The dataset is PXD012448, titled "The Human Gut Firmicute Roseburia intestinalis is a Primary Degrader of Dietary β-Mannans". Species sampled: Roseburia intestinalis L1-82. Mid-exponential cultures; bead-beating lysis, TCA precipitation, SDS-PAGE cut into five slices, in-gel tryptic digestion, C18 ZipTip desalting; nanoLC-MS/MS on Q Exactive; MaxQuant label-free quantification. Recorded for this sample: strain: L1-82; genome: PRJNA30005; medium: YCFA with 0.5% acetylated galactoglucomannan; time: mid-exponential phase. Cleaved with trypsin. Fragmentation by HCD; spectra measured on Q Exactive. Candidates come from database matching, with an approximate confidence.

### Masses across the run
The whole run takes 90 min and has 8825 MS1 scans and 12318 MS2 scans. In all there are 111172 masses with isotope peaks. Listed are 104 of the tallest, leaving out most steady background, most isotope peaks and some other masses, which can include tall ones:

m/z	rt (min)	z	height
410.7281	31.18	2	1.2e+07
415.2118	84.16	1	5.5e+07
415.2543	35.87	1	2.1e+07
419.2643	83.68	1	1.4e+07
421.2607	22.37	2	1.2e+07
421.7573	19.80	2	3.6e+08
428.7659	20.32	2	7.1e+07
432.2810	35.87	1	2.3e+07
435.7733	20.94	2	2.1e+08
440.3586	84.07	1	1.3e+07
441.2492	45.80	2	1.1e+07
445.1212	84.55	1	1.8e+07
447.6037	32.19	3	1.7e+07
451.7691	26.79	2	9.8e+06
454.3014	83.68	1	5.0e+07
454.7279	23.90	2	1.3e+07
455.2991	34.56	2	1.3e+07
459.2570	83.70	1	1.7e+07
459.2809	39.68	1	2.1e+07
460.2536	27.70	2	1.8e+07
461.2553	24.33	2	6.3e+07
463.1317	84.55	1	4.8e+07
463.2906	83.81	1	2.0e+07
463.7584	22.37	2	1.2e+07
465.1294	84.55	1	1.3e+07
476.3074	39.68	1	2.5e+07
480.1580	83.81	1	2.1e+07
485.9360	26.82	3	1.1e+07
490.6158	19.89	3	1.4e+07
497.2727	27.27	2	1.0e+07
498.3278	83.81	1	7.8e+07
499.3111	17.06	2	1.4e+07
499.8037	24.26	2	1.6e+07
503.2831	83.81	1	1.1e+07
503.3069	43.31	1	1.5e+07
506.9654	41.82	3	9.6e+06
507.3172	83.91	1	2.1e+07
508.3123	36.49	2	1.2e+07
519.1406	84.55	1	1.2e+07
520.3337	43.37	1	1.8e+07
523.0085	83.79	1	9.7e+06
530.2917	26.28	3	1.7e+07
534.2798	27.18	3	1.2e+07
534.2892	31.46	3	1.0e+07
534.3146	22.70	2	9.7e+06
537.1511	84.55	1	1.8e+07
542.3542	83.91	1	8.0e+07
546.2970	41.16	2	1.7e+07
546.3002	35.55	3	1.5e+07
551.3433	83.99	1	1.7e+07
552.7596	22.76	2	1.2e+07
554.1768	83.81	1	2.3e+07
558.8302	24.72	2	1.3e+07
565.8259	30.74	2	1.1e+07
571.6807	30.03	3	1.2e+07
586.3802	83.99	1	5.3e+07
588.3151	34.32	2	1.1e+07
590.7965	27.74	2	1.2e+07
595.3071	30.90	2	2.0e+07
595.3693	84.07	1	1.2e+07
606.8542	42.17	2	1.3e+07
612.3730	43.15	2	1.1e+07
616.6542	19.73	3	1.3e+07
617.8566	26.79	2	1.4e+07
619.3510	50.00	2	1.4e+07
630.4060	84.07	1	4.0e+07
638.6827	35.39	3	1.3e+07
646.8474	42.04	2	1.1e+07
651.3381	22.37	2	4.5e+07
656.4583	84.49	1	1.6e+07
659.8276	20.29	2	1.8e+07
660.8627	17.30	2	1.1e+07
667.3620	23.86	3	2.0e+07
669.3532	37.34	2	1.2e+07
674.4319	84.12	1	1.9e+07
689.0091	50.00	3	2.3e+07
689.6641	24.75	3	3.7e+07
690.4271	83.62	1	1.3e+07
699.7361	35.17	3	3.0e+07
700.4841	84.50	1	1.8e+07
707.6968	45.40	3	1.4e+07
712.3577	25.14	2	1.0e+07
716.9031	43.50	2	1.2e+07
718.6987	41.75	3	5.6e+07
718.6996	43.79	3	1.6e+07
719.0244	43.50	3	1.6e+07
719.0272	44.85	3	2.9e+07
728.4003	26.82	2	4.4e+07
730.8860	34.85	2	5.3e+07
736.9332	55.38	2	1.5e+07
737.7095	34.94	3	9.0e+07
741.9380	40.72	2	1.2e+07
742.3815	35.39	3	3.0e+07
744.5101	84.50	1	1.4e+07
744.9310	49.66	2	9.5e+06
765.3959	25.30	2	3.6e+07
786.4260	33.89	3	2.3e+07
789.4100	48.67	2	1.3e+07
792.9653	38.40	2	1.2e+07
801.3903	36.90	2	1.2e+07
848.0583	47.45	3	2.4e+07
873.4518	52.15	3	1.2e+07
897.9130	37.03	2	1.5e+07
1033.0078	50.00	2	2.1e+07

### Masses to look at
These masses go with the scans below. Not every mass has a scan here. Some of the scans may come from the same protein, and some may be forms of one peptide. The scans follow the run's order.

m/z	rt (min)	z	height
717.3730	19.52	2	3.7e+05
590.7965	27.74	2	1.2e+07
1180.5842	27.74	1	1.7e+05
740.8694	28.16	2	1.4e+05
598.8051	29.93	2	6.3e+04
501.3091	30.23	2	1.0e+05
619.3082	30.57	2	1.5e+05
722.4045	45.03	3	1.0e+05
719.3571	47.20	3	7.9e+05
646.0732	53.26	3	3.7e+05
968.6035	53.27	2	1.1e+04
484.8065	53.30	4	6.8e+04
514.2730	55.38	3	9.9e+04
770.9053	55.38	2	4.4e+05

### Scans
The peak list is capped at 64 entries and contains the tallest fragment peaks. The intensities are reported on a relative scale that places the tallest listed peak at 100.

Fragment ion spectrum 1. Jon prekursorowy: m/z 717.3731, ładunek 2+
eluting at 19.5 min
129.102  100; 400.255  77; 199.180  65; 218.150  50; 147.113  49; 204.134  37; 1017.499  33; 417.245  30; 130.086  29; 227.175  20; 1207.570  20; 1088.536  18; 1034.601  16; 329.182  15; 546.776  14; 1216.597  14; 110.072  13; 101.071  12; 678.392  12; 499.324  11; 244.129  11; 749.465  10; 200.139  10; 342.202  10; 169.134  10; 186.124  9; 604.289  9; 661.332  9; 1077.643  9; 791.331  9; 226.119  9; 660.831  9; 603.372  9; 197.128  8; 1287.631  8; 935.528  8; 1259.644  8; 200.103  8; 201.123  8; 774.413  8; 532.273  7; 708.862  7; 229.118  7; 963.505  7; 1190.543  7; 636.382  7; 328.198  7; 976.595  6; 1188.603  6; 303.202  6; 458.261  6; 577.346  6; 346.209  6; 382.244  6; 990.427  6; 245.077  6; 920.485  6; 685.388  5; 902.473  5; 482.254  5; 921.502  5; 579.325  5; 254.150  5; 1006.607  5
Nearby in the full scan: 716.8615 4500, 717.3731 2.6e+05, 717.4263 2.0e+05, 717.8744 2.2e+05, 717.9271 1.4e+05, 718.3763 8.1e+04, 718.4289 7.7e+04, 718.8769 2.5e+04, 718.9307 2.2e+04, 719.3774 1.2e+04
Fragment ions:
* 147.11 = y1+ +K
* 218.15 = y2+ +A
* 244.13 = b2+ +KD
* 1216.60 = b11+
* 1287.63 = b12+ +A
* 129.10 = y1-H2O+
* 130.09 = y1-NH3+
* 200.14 = y2-H2O+
* 201.12 = y2-NH3+
* 226.12 = b2-H2O+
* 708.86 = precursor-NH3++
* 101.07 = immonium Q
Top hit: KDEAQMLDTALAK (confidence 55%)
Likely also present: LDKTNIIHVPVGK (2+, m/z 717.43): y2+ 204.13, b2+ 229.12, y3+ 303.20, y4+ 400.26, b4+ 458.26, y5+ 499.32, y6+ 636.38, b6+ 685.39, y7+ 749.47, b8+ 935.53, y9+ 976.60, b9+ 1034.60, y10+ 1077.64

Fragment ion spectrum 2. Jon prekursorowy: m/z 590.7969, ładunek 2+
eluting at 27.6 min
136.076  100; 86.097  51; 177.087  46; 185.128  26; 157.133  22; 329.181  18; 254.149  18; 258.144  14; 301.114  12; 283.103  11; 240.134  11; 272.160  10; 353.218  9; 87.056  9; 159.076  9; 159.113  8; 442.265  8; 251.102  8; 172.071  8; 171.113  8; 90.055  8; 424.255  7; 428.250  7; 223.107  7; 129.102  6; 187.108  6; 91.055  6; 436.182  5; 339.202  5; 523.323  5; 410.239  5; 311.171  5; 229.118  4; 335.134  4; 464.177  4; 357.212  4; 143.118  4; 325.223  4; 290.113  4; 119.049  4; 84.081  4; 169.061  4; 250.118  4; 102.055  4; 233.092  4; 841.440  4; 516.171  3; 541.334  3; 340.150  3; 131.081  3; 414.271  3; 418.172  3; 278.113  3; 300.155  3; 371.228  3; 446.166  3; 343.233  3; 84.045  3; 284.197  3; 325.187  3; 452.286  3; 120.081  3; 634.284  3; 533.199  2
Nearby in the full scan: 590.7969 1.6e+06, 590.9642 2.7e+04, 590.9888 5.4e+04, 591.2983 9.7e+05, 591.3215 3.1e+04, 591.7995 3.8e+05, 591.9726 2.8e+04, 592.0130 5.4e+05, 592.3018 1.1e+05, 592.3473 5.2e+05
Fragment ions:
* 90.06 = y1+ +A
* 177.09 = y2+ +S
* 340.15 = y3+ +Y
* 185.13 = b2+ +IA
* 272.16 = b3+ +S
* 371.23 = b4+ +V
* 442.27 = b5+ +A
* 541.33 = b6+ +V
* 841.44 = b9+ +EGN
* 159.08 = y2-H2O+
* 436.18 = y4-H2O+
* 254.15 = b3-H2O+
* 353.22 = b4-H2O+
* 424.26 = b5-H2O+
* 523.32 = b6-H2O+
* 157.13 = a2+
* 343.23 = a4+
* 414.27 = a5+
* 143.12 = VA-CO internal
* 159.11 = SV-CO internal
* 171.11 = VA internal
* 172.07 = GN internal
* 187.11 = SV internal
* 223.11 = YS-CO internal
* 229.12 = VE internal
* 233.09 = YS-H2O internal
* 240.13 = ASV-H2O internal
* 250.12 = NY-CO internal
* 251.10 = YS internal
* 258.14 = ASV internal
* 278.11 = NY internal
* 283.10 = EGN-H2O internal
* 300.16 = AVE internal
* 301.11 = EGN internal
* 329.18 = ASVA internal
* 335.13 = GNY internal
* 357.21 = SVAV internal
* 464.18 = EGNY internal
* 84.05 = immonium E-H2O
* 86.10 = immonium L/I
* 87.06 = immonium N
* 102.06 = immonium E
* 136.08 = immonium Y
Top hit: IASVAVEGNYSA (confidence 99%)

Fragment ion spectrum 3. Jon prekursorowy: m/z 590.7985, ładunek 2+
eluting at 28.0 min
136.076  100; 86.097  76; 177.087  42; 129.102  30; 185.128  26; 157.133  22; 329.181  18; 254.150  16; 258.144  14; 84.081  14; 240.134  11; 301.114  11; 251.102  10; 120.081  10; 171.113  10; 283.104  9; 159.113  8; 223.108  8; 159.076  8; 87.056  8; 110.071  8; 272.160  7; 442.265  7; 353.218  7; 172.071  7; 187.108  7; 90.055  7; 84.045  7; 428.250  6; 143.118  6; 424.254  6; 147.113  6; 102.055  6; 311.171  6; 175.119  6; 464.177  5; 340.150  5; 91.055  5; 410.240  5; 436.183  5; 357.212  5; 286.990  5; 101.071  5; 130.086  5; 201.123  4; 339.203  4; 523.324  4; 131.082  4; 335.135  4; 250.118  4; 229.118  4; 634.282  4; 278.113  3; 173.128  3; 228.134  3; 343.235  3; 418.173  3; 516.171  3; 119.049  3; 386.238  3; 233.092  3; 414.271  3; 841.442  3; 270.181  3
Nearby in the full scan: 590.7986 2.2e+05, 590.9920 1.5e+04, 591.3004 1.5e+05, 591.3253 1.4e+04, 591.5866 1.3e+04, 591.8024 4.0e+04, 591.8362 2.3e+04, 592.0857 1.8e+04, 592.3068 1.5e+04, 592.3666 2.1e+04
The same precursor as scan 2 and at about the same time. Shared peaks include scan 2's b2+, b3+, b5+, b9+, y1+, y2+ and y3+.
Fragment ions:
* 90.06 = y1+ +A
* 177.09 = y2+ +S
* 340.15 = y3+ +Y
* 185.13 = b2+ +IA
* 272.16 = b3+ +S
* 442.27 = b5+ +VA
* 841.44 = b9+
* 159.08 = y2-H2O+
* 436.18 = y4-H2O+
* 254.15 = b3-H2O+
* 353.22 = b4-H2O+
* 424.25 = b5-H2O+
* 523.32 = b6-H2O+
* 157.13 = a2+
* 414.27 = a5+
* 143.12 = VA-CO internal
* 159.11 = SV-CO internal
* 171.11 = VA internal
* 172.07 = GN internal
* 187.11 = SV internal
* 201.12 = VE-CO internal
* 223.11 = YS-CO internal
* 229.12 = VE internal
* 233.09 = YS-H2O internal
* 240.13 = ASV-H2O internal
* 250.12 = NY-CO internal
* 251.10 = YS internal
* 258.14 = ASV internal
* 270.18 = VAV internal
* 278.11 = NY internal
* 283.10 = EGN-H2O internal
* 301.11 = EGN internal
* 329.18 = ASVA internal
* 335.14 = GNY internal
* 357.21 = SVAV internal
* 464.18 = EGNY internal
* 84.05 = immonium E-H2O
* 86.10 = immonium L/I
* 87.06 = immonium N
* 102.06 = immonium E
* 136.08 = immonium Y
Top hit: IASVAVEGNYSA (confidence 99%)

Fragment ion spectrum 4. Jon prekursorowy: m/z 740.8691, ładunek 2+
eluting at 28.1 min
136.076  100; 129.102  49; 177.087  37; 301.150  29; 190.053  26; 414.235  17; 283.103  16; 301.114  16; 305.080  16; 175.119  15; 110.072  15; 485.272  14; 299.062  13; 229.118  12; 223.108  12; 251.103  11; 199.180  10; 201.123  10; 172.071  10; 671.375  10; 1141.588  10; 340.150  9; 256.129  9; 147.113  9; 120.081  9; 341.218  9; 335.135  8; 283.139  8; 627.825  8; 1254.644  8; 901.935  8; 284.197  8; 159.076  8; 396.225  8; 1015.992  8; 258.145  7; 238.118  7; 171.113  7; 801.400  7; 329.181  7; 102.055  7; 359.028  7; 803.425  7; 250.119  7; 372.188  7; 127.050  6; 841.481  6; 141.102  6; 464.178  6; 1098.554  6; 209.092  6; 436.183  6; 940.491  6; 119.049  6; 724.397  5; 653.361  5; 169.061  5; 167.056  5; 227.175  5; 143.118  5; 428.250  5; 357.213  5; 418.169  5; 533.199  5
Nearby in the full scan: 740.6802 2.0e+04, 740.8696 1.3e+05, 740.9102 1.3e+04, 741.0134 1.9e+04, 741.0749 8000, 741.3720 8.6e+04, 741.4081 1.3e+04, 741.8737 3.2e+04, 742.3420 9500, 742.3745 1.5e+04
Relative to scan 3, the neutral mass is about 300.14 Da heavier. Shared peaks include that scan's y2+ and y3+. Shifted by that mass: scan 3's b2+ to 485.27 (b4+ here), b9+ to 1141.59 (b11+ here).
Fragment ions:
* 177.09 = y2+ +SA
* 340.15 = y3+ +Y
* 301.15 = b2+ +[Carbamidomethyl]-DK
* 414.24 = b3+ +I
* 485.27 = b4+ +A
* 671.38 = b6+ +SV
* 841.48 = b8+ +AV
* 1141.59 = b11+ +EGN
* 159.08 = y2-H2O+
* 436.18 = y4-H2O+
* 283.14 = b2-H2O+
* 396.23 = b3-H2O+
* 653.36 = b6-H2O+
* 724.40 = b7-H2O+
* 258.15 = ASV internal
* 283.10 = EGN-H2O internal
* 301.11 = EGN internal
* 329.18 = ASVA internal
* 335.14 = GNY internal
* 357.21 = SVAV internal
* 464.18 = EGNY internal
* 102.06 = immonium E
* 136.08 = immonium Y
Top hit: [Carbamidomethyl]-DKIASVAVEGNYSA (confidence 55%); alternatively DK[Carbamidomethyl]IASVAVEGNYSA (confidence 20%)
These differ only in where the modification sits.

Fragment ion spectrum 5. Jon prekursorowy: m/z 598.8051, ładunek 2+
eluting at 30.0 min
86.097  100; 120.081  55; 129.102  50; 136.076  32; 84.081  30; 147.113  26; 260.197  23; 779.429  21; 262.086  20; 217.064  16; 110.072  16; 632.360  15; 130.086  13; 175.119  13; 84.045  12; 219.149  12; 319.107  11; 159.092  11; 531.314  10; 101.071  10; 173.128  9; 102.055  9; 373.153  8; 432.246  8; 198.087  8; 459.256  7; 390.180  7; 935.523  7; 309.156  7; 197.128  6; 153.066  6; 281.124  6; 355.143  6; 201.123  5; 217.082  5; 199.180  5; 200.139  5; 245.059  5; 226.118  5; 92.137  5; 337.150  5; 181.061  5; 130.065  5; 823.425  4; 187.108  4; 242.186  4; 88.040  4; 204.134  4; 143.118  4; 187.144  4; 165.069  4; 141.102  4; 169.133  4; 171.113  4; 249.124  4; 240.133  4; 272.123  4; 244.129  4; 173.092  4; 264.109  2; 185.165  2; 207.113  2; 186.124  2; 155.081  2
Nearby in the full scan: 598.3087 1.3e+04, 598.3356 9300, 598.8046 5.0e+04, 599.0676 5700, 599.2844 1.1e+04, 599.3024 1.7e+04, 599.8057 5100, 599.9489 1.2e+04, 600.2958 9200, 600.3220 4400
Fragment ions:
* 147.11 = y1+ +K
* 260.20 = y2+ +L
* 432.25 = y4+ +GD
* 531.31 = y5+ +V
* 632.36 = y6+ +T
* 779.43 = y7+ +F
* 935.52 = y9+ +GV
* 262.09 = b2+ +M[Oxidation]N
* 319.11 = b3+ +G
* 129.10 = y1-H2O+
* 130.09 = y1-NH3+
* 242.19 = y2-H2O+
* 459.26 = y9-H2O++
* 198.09 = b2-CH4SO+
* 245.06 = b2-NH3+
* 173.13 = TV-CO internal
* 201.12 = TV internal
* 249.12 = FT internal
* 272.12 = VGD internal
* 84.08 = immonium K-NH3
* 86.10 = immonium L/I
* 88.04 = immonium D
* 120.08 = immonium F
Top hit: M[Oxidation]NGVFTVGDLK (confidence 99%)

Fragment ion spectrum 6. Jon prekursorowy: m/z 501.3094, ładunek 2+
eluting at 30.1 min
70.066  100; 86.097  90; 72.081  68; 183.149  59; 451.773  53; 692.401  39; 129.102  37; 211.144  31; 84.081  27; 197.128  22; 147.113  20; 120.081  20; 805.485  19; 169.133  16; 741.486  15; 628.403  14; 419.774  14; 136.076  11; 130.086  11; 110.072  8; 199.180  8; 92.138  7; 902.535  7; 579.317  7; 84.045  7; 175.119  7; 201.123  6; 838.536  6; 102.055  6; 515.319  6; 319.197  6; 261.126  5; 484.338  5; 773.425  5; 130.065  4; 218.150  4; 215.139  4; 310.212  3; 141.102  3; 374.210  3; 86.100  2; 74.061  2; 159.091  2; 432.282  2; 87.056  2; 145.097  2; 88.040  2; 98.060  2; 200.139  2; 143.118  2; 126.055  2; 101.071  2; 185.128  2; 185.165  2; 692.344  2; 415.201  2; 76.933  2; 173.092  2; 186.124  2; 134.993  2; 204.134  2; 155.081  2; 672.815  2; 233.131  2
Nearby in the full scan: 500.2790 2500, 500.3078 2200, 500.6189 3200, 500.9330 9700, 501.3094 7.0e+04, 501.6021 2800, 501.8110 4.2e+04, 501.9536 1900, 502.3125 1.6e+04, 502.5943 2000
Fragment ions:
* 147.11 = y1+ +K
* 218.15 = y2+ +A
* 319.20 = y3+ +T
* 432.28 = y4+ +L
* 579.32 = y5+ +M[Oxidation]
* 692.40 = y6+ +I
* 805.49 = y7+ +I
* 902.54 = y8+ +P
* 451.77 = y8++
* 197.13 = b2+ +VP
* 310.21 = b3+ +I
* 129.10 = y1-H2O+
* 130.09 = y1-NH3+
* 200.14 = y2-H2O+
* 201.12 = y2-NH3+
* 515.32 = y5-CH4SO+
* 628.40 = y6-CH4SO+
* 741.49 = y7-CH4SO+
* 838.54 = y8-CH4SO+
* 419.77 = y8-CH4SO++
* 169.13 = a2+
* 145.10 = TA-CO internal
* 155.08 = TA-H2O internal
* 173.09 = TA internal
* 183.15 = PI-CO internal
* 211.14 = PI internal
* 215.14 = LT internal
* 233.13 = IM[Oxidation]-CO internal
* 261.13 = IM[Oxidation] internal
* 374.21 = IIM[Oxidation] internal
* 70.07 = immonium P
* 72.08 = immonium V
* 74.06 = immonium T
* 84.08 = immonium K-NH3
* 86.10 = immonium L/I
Top hit: VPIIM[Oxidation]LTAK (confidence 99%)

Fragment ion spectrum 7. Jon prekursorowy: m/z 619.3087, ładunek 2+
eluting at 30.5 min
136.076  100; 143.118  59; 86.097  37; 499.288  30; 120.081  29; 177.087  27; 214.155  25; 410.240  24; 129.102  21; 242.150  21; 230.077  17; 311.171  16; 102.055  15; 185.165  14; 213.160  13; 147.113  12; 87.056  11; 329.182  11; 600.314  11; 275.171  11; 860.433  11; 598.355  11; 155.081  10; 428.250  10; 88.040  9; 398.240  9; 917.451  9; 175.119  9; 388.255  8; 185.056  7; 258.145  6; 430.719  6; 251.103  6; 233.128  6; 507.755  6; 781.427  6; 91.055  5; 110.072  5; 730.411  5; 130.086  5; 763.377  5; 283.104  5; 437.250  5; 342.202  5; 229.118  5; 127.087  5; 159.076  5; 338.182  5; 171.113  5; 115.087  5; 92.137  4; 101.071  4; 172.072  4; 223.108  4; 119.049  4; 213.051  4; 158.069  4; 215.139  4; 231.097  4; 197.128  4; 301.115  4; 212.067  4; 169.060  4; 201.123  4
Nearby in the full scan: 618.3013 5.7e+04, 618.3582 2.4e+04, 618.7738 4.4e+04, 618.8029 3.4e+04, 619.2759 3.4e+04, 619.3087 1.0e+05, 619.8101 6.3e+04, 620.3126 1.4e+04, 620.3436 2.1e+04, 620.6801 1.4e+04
Compared with scan 3, this peptide measures about 57.02 Da heavier. The peaks in common include that scan's y2+. Shifted by that mass: scan 3's b2+ to 242.15, b3+ to 329.18, b5+ to 499.29.
Fragment ions:
* 177.09 = y2+ +SA
* 171.11 = b1+ +[Carbamidomethyl]-I
* 242.15 = b2+ +A
* 329.18 = b3+ +S
* 428.25 = b4+ +V
* 499.29 = b5+ +A
* 598.36 = b6+ +V
* 159.08 = y2-H2O+
* 311.17 = b3-H2O+
* 410.24 = b4-H2O+
* 143.12 = a1+
* 214.16 = a2+
* 172.07 = GN internal
* 201.12 = VE-CO internal
* 223.11 = YS-CO internal
* 229.12 = VE internal
* 251.10 = YS internal
* 258.15 = ASV internal
* 283.10 = EGN-H2O internal
* 301.12 = EGN internal
* 86.10 = immonium L/I
* 87.06 = immonium N
* 102.06 = immonium E
* 136.08 = immonium Y
Top hit: [Carbamidomethyl]-IASVAVEGNYSA (confidence 90%)

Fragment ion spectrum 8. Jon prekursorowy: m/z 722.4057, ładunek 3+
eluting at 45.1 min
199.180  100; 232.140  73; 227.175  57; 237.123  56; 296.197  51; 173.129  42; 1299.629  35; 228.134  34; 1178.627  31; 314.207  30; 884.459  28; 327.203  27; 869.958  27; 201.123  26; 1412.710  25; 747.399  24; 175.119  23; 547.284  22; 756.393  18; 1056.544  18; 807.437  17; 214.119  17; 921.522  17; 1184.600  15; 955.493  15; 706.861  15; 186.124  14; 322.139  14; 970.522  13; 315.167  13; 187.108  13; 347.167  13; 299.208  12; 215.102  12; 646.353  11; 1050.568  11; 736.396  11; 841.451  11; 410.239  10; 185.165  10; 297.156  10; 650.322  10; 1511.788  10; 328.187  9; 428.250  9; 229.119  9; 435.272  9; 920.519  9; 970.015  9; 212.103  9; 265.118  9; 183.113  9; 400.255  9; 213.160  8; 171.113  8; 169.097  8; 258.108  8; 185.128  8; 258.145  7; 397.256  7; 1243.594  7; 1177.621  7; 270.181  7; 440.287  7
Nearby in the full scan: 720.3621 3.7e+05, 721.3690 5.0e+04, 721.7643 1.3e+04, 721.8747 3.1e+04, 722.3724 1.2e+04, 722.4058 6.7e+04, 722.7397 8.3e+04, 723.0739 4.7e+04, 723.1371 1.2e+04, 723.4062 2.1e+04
Fragment ions:
* 175.12 = y1+ +R
* 232.14 = y2+ +G
* 347.17 = y3+ +D
* 547.28 = y5+ +TV
* 646.35 = y6+ +V
* 747.40 = y7+ +T
* 884.46 = y8+ +H
* 955.49 = y9+ +A
* 1056.54 = y10+ +T
* 1184.60 = y11+ +Q
* 1299.63 = y12+ +D
* 650.32 = y12++
* 1412.71 = y13+ +I
* 706.86 = y13++
* 1511.79 = y14+ +V
* 756.39 = y14++
* 841.45 = y16++ +GI
* 869.96 = y17++ +G
* 970.02 = y19++ +SI
* 227.18 = b2+ +LL
* 314.21 = b3+ +S
* 315.17 = y6-NH3++
* 296.20 = b3-H2O+
* 199.18 = a2+
* 171.11 = IG internal
* 173.13 = LS-CO internal
* 183.11 = LS-H2O internal
* 185.17 = IV-CO internal
* 187.11 = VD-CO internal
* 201.12 = LS internal
* 213.16 = IV internal
* 215.10 = VD internal
* 228.13 = IGG internal
* 229.12 = ID internal
* 258.15 = SIG internal
* 270.18 = GIV internal
* 327.20 = GGIV internal
* 328.19 = VID internal
* 970.52 = y19++ iso1
Top hit: LLSIGGIVIDQTAHTVTVDGR (confidence 99%)

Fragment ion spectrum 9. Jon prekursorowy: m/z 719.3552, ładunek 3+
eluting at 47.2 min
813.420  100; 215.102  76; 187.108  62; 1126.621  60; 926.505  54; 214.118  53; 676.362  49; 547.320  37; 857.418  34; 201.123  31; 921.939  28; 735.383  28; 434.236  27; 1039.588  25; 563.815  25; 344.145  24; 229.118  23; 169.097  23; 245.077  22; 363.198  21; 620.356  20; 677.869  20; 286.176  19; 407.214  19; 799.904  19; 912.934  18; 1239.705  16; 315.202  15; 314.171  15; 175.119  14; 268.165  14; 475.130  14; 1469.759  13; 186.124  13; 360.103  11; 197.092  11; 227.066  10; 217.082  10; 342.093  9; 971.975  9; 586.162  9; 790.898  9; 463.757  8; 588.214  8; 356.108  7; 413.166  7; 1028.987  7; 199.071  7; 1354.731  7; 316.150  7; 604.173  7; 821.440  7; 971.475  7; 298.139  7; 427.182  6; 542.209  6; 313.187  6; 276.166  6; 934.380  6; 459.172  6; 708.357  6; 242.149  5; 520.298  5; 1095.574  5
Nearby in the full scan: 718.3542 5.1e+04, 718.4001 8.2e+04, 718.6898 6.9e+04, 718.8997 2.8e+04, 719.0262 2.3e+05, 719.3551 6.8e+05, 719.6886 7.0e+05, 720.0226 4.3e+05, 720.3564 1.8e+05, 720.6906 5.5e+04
Fragment ions:
* 315.20 = y3+ +PAK
* 708.36 = y6+ +ETY
* 821.44 = y7+ +L
* 934.38 = b8+
* 201.12 = y2-NH3+
Top hit: DKGM[Oxidation]EIDEVADILETYPAK picked at isotope +3 (confidence 50%)

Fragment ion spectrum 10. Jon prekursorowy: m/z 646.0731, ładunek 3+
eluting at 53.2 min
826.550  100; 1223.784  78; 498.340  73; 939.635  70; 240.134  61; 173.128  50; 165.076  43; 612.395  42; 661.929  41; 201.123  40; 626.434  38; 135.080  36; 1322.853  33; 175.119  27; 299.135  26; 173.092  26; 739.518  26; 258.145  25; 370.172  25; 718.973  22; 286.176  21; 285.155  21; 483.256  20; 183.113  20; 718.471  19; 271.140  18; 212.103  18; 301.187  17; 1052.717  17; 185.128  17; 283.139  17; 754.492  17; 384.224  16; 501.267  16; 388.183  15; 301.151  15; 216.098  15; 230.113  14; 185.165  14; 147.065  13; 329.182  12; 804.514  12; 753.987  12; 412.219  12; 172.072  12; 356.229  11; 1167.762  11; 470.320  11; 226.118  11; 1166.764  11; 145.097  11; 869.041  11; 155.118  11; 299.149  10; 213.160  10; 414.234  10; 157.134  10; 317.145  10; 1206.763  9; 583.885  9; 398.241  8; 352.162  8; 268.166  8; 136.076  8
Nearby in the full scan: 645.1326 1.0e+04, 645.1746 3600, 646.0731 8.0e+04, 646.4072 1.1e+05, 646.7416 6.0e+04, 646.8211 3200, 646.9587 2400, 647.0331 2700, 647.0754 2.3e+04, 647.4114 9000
Fragment ions:
* 175.12 = y1+ +R
* 498.34 = y4+ +PIL
* 626.43 = y5+ +K
* 739.52 = y6+ +I
* 826.55 = y7+ +S
* 939.64 = y8+ +L
* 470.32 = y8++
* 1052.72 = y9+ +L
* 1166.76 = y10+ +N
* 583.89 = y10++
* 1223.78 = y11+ +G
* 612.40 = y11++
* 1322.85 = y12+ +V
* 661.93 = y12++
* 718.47 = y13++ +L
* 753.99 = y14++ +A
* 804.51 = y15++ +T
* 201.12 = b2+ +LS
* 258.15 = b3+ +G
* 329.18 = b4+ +A
* 501.27 = b6+ +TA
* 1206.76 = y11-NH3+
* 183.11 = b2-H2O+
* 240.13 = b3-H2O+
* 412.22 = b5-H2O+
* 483.26 = b6-H2O+
* 173.13 = a2+
* 301.19 = a4+
* 145.10 = AT-CO internal
* 157.13 = AL-CO internal
* 172.07 = GN internal
* 173.09 = AT internal
* 185.13 = AL internal
* 185.17 = LV-CO internal
* 212.10 = GAT-H2O internal
* 213.16 = LV internal
* 216.10 = SGA internal
* 230.11 = GAT internal
* 268.17 = TAL-H2O internal
* 271.14 = VGN internal
* 285.16 = GNL internal
* 286.18 = TAL internal
* 301.15 = GATA internal
* 317.15 = SGAT internal
* 384.22 = LVGN internal
* 398.24 = GNLL internal
* 718.97 = y13++ iso1
* 754.49 = y14++ iso1
* 1167.76 = y10+ iso1
Top hit: LSGATALVGNLLSIKPILR (confidence 99%)

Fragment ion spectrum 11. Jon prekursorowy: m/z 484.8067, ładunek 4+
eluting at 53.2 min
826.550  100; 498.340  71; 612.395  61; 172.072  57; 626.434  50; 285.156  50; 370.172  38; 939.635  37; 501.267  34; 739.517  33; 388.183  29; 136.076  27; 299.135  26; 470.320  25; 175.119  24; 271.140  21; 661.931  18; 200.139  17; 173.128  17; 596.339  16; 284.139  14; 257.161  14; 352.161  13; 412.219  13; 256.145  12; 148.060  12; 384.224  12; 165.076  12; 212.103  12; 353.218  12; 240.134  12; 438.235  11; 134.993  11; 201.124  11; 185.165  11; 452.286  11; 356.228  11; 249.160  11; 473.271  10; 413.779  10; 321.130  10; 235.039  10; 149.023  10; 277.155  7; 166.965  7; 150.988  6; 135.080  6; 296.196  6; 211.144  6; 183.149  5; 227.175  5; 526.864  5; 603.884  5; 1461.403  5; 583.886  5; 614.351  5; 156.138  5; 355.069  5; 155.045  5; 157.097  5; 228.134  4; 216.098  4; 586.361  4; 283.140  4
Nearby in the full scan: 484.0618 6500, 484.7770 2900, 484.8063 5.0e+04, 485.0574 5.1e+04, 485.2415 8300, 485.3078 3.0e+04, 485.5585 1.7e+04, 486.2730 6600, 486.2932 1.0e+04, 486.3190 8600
Same neutral mass as scan 10, in a different charge state and at about the same time. Shared peaks include that scan's y5+, y6+, y7+, y8+, y8++, y10++, y11++ and y12++.
Fragment ions:
* 175.12 = y1+ +R
* 498.34 = y4+ +PIL
* 626.43 = y5+ +K
* 739.52 = y6+ +I
* 826.55 = y7+ +S
* 413.78 = y7++
* 939.64 = y8+ +L
* 470.32 = y8++
* 526.86 = y9++ +L
* 583.89 = y10++ +N
* 612.40 = y11++ +G
* 661.93 = y12++ +V
* 201.12 = b2+ +LS
* 501.27 = b6+
* 614.35 = b7+ +L
* 603.88 = y11-NH3++
* 240.13 = b3-H2O+
* 412.22 = b5-H2O+
* 596.34 = b7-H2O+
* 173.13 = a2+
* 473.27 = a6+
* 157.10 = VG internal
* 172.07 = GN internal
* 183.15 = PI-CO internal
* 200.14 = NL-CO internal
* 211.14 = PI internal
* 216.10 = SGA internal
* 227.18 = LL internal
* 228.13 = NL internal
* 271.14 = VGN internal
* 285.16 = GNL internal
* 384.22 = LVGN internal
Top hit: LSGATALVGNLLSIKPILR (confidence 99%)

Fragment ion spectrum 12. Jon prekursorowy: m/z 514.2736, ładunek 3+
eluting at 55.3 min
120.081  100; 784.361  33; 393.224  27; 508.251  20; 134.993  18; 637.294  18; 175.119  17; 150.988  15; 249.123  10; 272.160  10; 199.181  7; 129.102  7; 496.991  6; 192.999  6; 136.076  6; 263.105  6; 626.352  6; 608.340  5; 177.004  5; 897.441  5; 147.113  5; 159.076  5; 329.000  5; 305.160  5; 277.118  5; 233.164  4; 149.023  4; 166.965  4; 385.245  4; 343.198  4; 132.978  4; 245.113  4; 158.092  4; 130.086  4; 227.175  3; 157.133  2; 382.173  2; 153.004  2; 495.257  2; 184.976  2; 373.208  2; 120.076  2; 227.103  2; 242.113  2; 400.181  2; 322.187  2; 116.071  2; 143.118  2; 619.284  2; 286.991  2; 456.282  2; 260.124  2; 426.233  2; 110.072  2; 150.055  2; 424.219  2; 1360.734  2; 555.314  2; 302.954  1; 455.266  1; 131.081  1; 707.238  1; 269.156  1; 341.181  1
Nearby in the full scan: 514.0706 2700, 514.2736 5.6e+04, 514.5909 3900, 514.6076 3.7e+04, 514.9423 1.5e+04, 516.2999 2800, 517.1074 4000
Fragment ions:
* 175.12 = y1+ +R
* 322.19 = y2+ +F
* 393.22 = y3+ +A
* 508.25 = y4+ +D
* 637.29 = y5+ +E
* 784.36 = y6+ +F
* 897.44 = y7+ +I
* 159.08 = b2+ +TG
* 272.16 = b3+ +L
* 385.25 = b4+ +I
* 158.09 = y1-NH3+
* 305.16 = y2-NH3+
* 619.28 = y5-H2O+
* 555.31 = b6-H2O+
* 626.35 = b7-H2O+
* 131.08 = a2+
* 199.18 = LI-CO internal
* 227.18 = LI internal
* 242.11 = STA-H2O internal
* 249.12 = FE-CO internal
* 260.12 = STA internal
* 277.12 = FE internal
* 373.21 = ISTA internal
* 120.08 = immonium F
Top hit: TGLISTAIFEDAFR (confidence 99%)

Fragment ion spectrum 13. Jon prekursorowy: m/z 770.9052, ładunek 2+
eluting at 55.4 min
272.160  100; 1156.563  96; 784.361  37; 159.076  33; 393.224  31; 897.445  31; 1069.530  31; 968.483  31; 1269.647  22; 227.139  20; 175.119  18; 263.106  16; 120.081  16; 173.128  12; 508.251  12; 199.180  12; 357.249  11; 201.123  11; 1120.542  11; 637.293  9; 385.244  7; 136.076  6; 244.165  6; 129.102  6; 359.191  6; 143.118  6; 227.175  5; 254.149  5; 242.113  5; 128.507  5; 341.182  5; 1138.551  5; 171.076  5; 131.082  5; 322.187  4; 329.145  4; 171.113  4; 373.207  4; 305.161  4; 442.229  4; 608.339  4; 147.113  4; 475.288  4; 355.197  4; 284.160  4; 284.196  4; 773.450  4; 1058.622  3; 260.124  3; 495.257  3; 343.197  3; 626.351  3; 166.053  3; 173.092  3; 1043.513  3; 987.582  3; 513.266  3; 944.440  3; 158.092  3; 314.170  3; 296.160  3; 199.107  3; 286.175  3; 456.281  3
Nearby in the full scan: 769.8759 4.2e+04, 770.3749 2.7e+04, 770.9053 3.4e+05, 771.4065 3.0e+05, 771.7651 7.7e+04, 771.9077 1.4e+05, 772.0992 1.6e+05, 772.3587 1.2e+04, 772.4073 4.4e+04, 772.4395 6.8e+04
Same neutral mass as scan 12, in a different charge state and at about the same time. Shared peaks include scan 12's b4+, y1+, y2+, y3+, y4+, y5+, y6+ and y7+.
Fragment ions:
* 175.12 = y1+ +R
* 322.19 = y2+ +F
* 393.22 = y3+ +A
* 508.25 = y4+ +D
* 637.29 = y5+ +E
* 784.36 = y6+ +F
* 897.45 = y7+ +I
* 968.48 = y8+ +A
* 1069.53 = y9+ +T
* 1156.56 = y10+ +S
* 1269.65 = y11+ +I
* 159.08 = b2+ +TG
* 272.16 = b3+ +L
* 385.24 = b4+ +I
* 158.09 = y1-NH3+
* 305.16 = y2-NH3+
* 1138.55 = y10-H2O+
* 254.15 = b3-H2O+
* 626.35 = b7-H2O+
* 131.08 = a2+
* 244.17 = a3+
* 357.25 = a4+
* 143.12 = GL-CO internal
* 171.11 = GL internal
* 173.09 = TA internal
* 173.13 = IS-CO internal
* 199.18 = LI-CO internal
* 201.12 = IS internal
* 227.18 = LI internal
* 242.11 = STA-H2O internal
* 260.12 = STA internal
* 284.20 = GLI internal
* 286.18 = TAI internal
* 373.21 = ISTA internal
* 120.08 = immonium F
Top hit: TGLISTAIFEDAFR (confidence 99%)

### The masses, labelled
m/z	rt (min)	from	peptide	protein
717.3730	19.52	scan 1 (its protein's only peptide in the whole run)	KDEAQMLDTALAK (uncertain)	alpha-L-rhamnosidase (A0A6L6XCU8), if the peptide is right (rests on one peptide)
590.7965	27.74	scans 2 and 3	IASVAVEGNYSA	Membrane-associated protease 1 (C7GEE9)
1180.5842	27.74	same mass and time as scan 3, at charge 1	IASVAVEGNYSA	Membrane-associated protease 1 (C7GEE9)
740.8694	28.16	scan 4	[Carbamidomethyl]-DKIASVAVEGNYSA (uncertain)	Membrane-associated protease 1 (C7GEE9), if the peptide is right
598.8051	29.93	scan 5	M[Oxidation]NGVFTVGDLK	Fatty acid-binding protein (A0AAQ2UDF5)
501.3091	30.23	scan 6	VPIIM[Oxidation]LTAK	Stage 0 sporulation protein A homolog (A0AAQ2UE19)
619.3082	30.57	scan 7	[Carbamidomethyl]-IASVAVEGNYSA	Membrane-associated protease 1 (C7GEE9)
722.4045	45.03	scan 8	LLSIGGIVIDQTAHTVTVDGR	Stage 0 sporulation protein A homolog (A0AAQ2UE19)
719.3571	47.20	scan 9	DKGM[Oxidation]EIDEVADILETYPAK picked at isotope +3 (uncertain)	Fatty acid-binding protein (A0AAQ2UDF5), if the peptide is right
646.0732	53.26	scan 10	LSGATALVGNLLSIKPILR	Fatty acid-binding protein (A0AAQ2UDF5)
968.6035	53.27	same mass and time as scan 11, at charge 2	LSGATALVGNLLSIKPILR	Fatty acid-binding protein (A0AAQ2UDF5)
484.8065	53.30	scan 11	LSGATALVGNLLSIKPILR	Fatty acid-binding protein (A0AAQ2UDF5)
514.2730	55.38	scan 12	TGLISTAIFEDAFR	Fatty acid-binding protein (A0AAQ2UDF5)
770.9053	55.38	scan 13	TGLISTAIFEDAFR	Fatty acid-binding protein (A0AAQ2UDF5)

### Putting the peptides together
- Scans 5, 10, 11, 12 and 13: 3 peptides of Fatty acid-binding protein (RIL182_02368, A0AAQ2UDF5). These scans cover residues 67-80, 165-175 and 183-201 of its 300 residues. Scan 9 may belong here too.
- Scans 6 and 8: 2 peptides of Stage 0 sporulation protein A homolog (srrA_6, A0AAQ2UE19). These scans cover residues 76-84 and 131-151 of its 232 residues.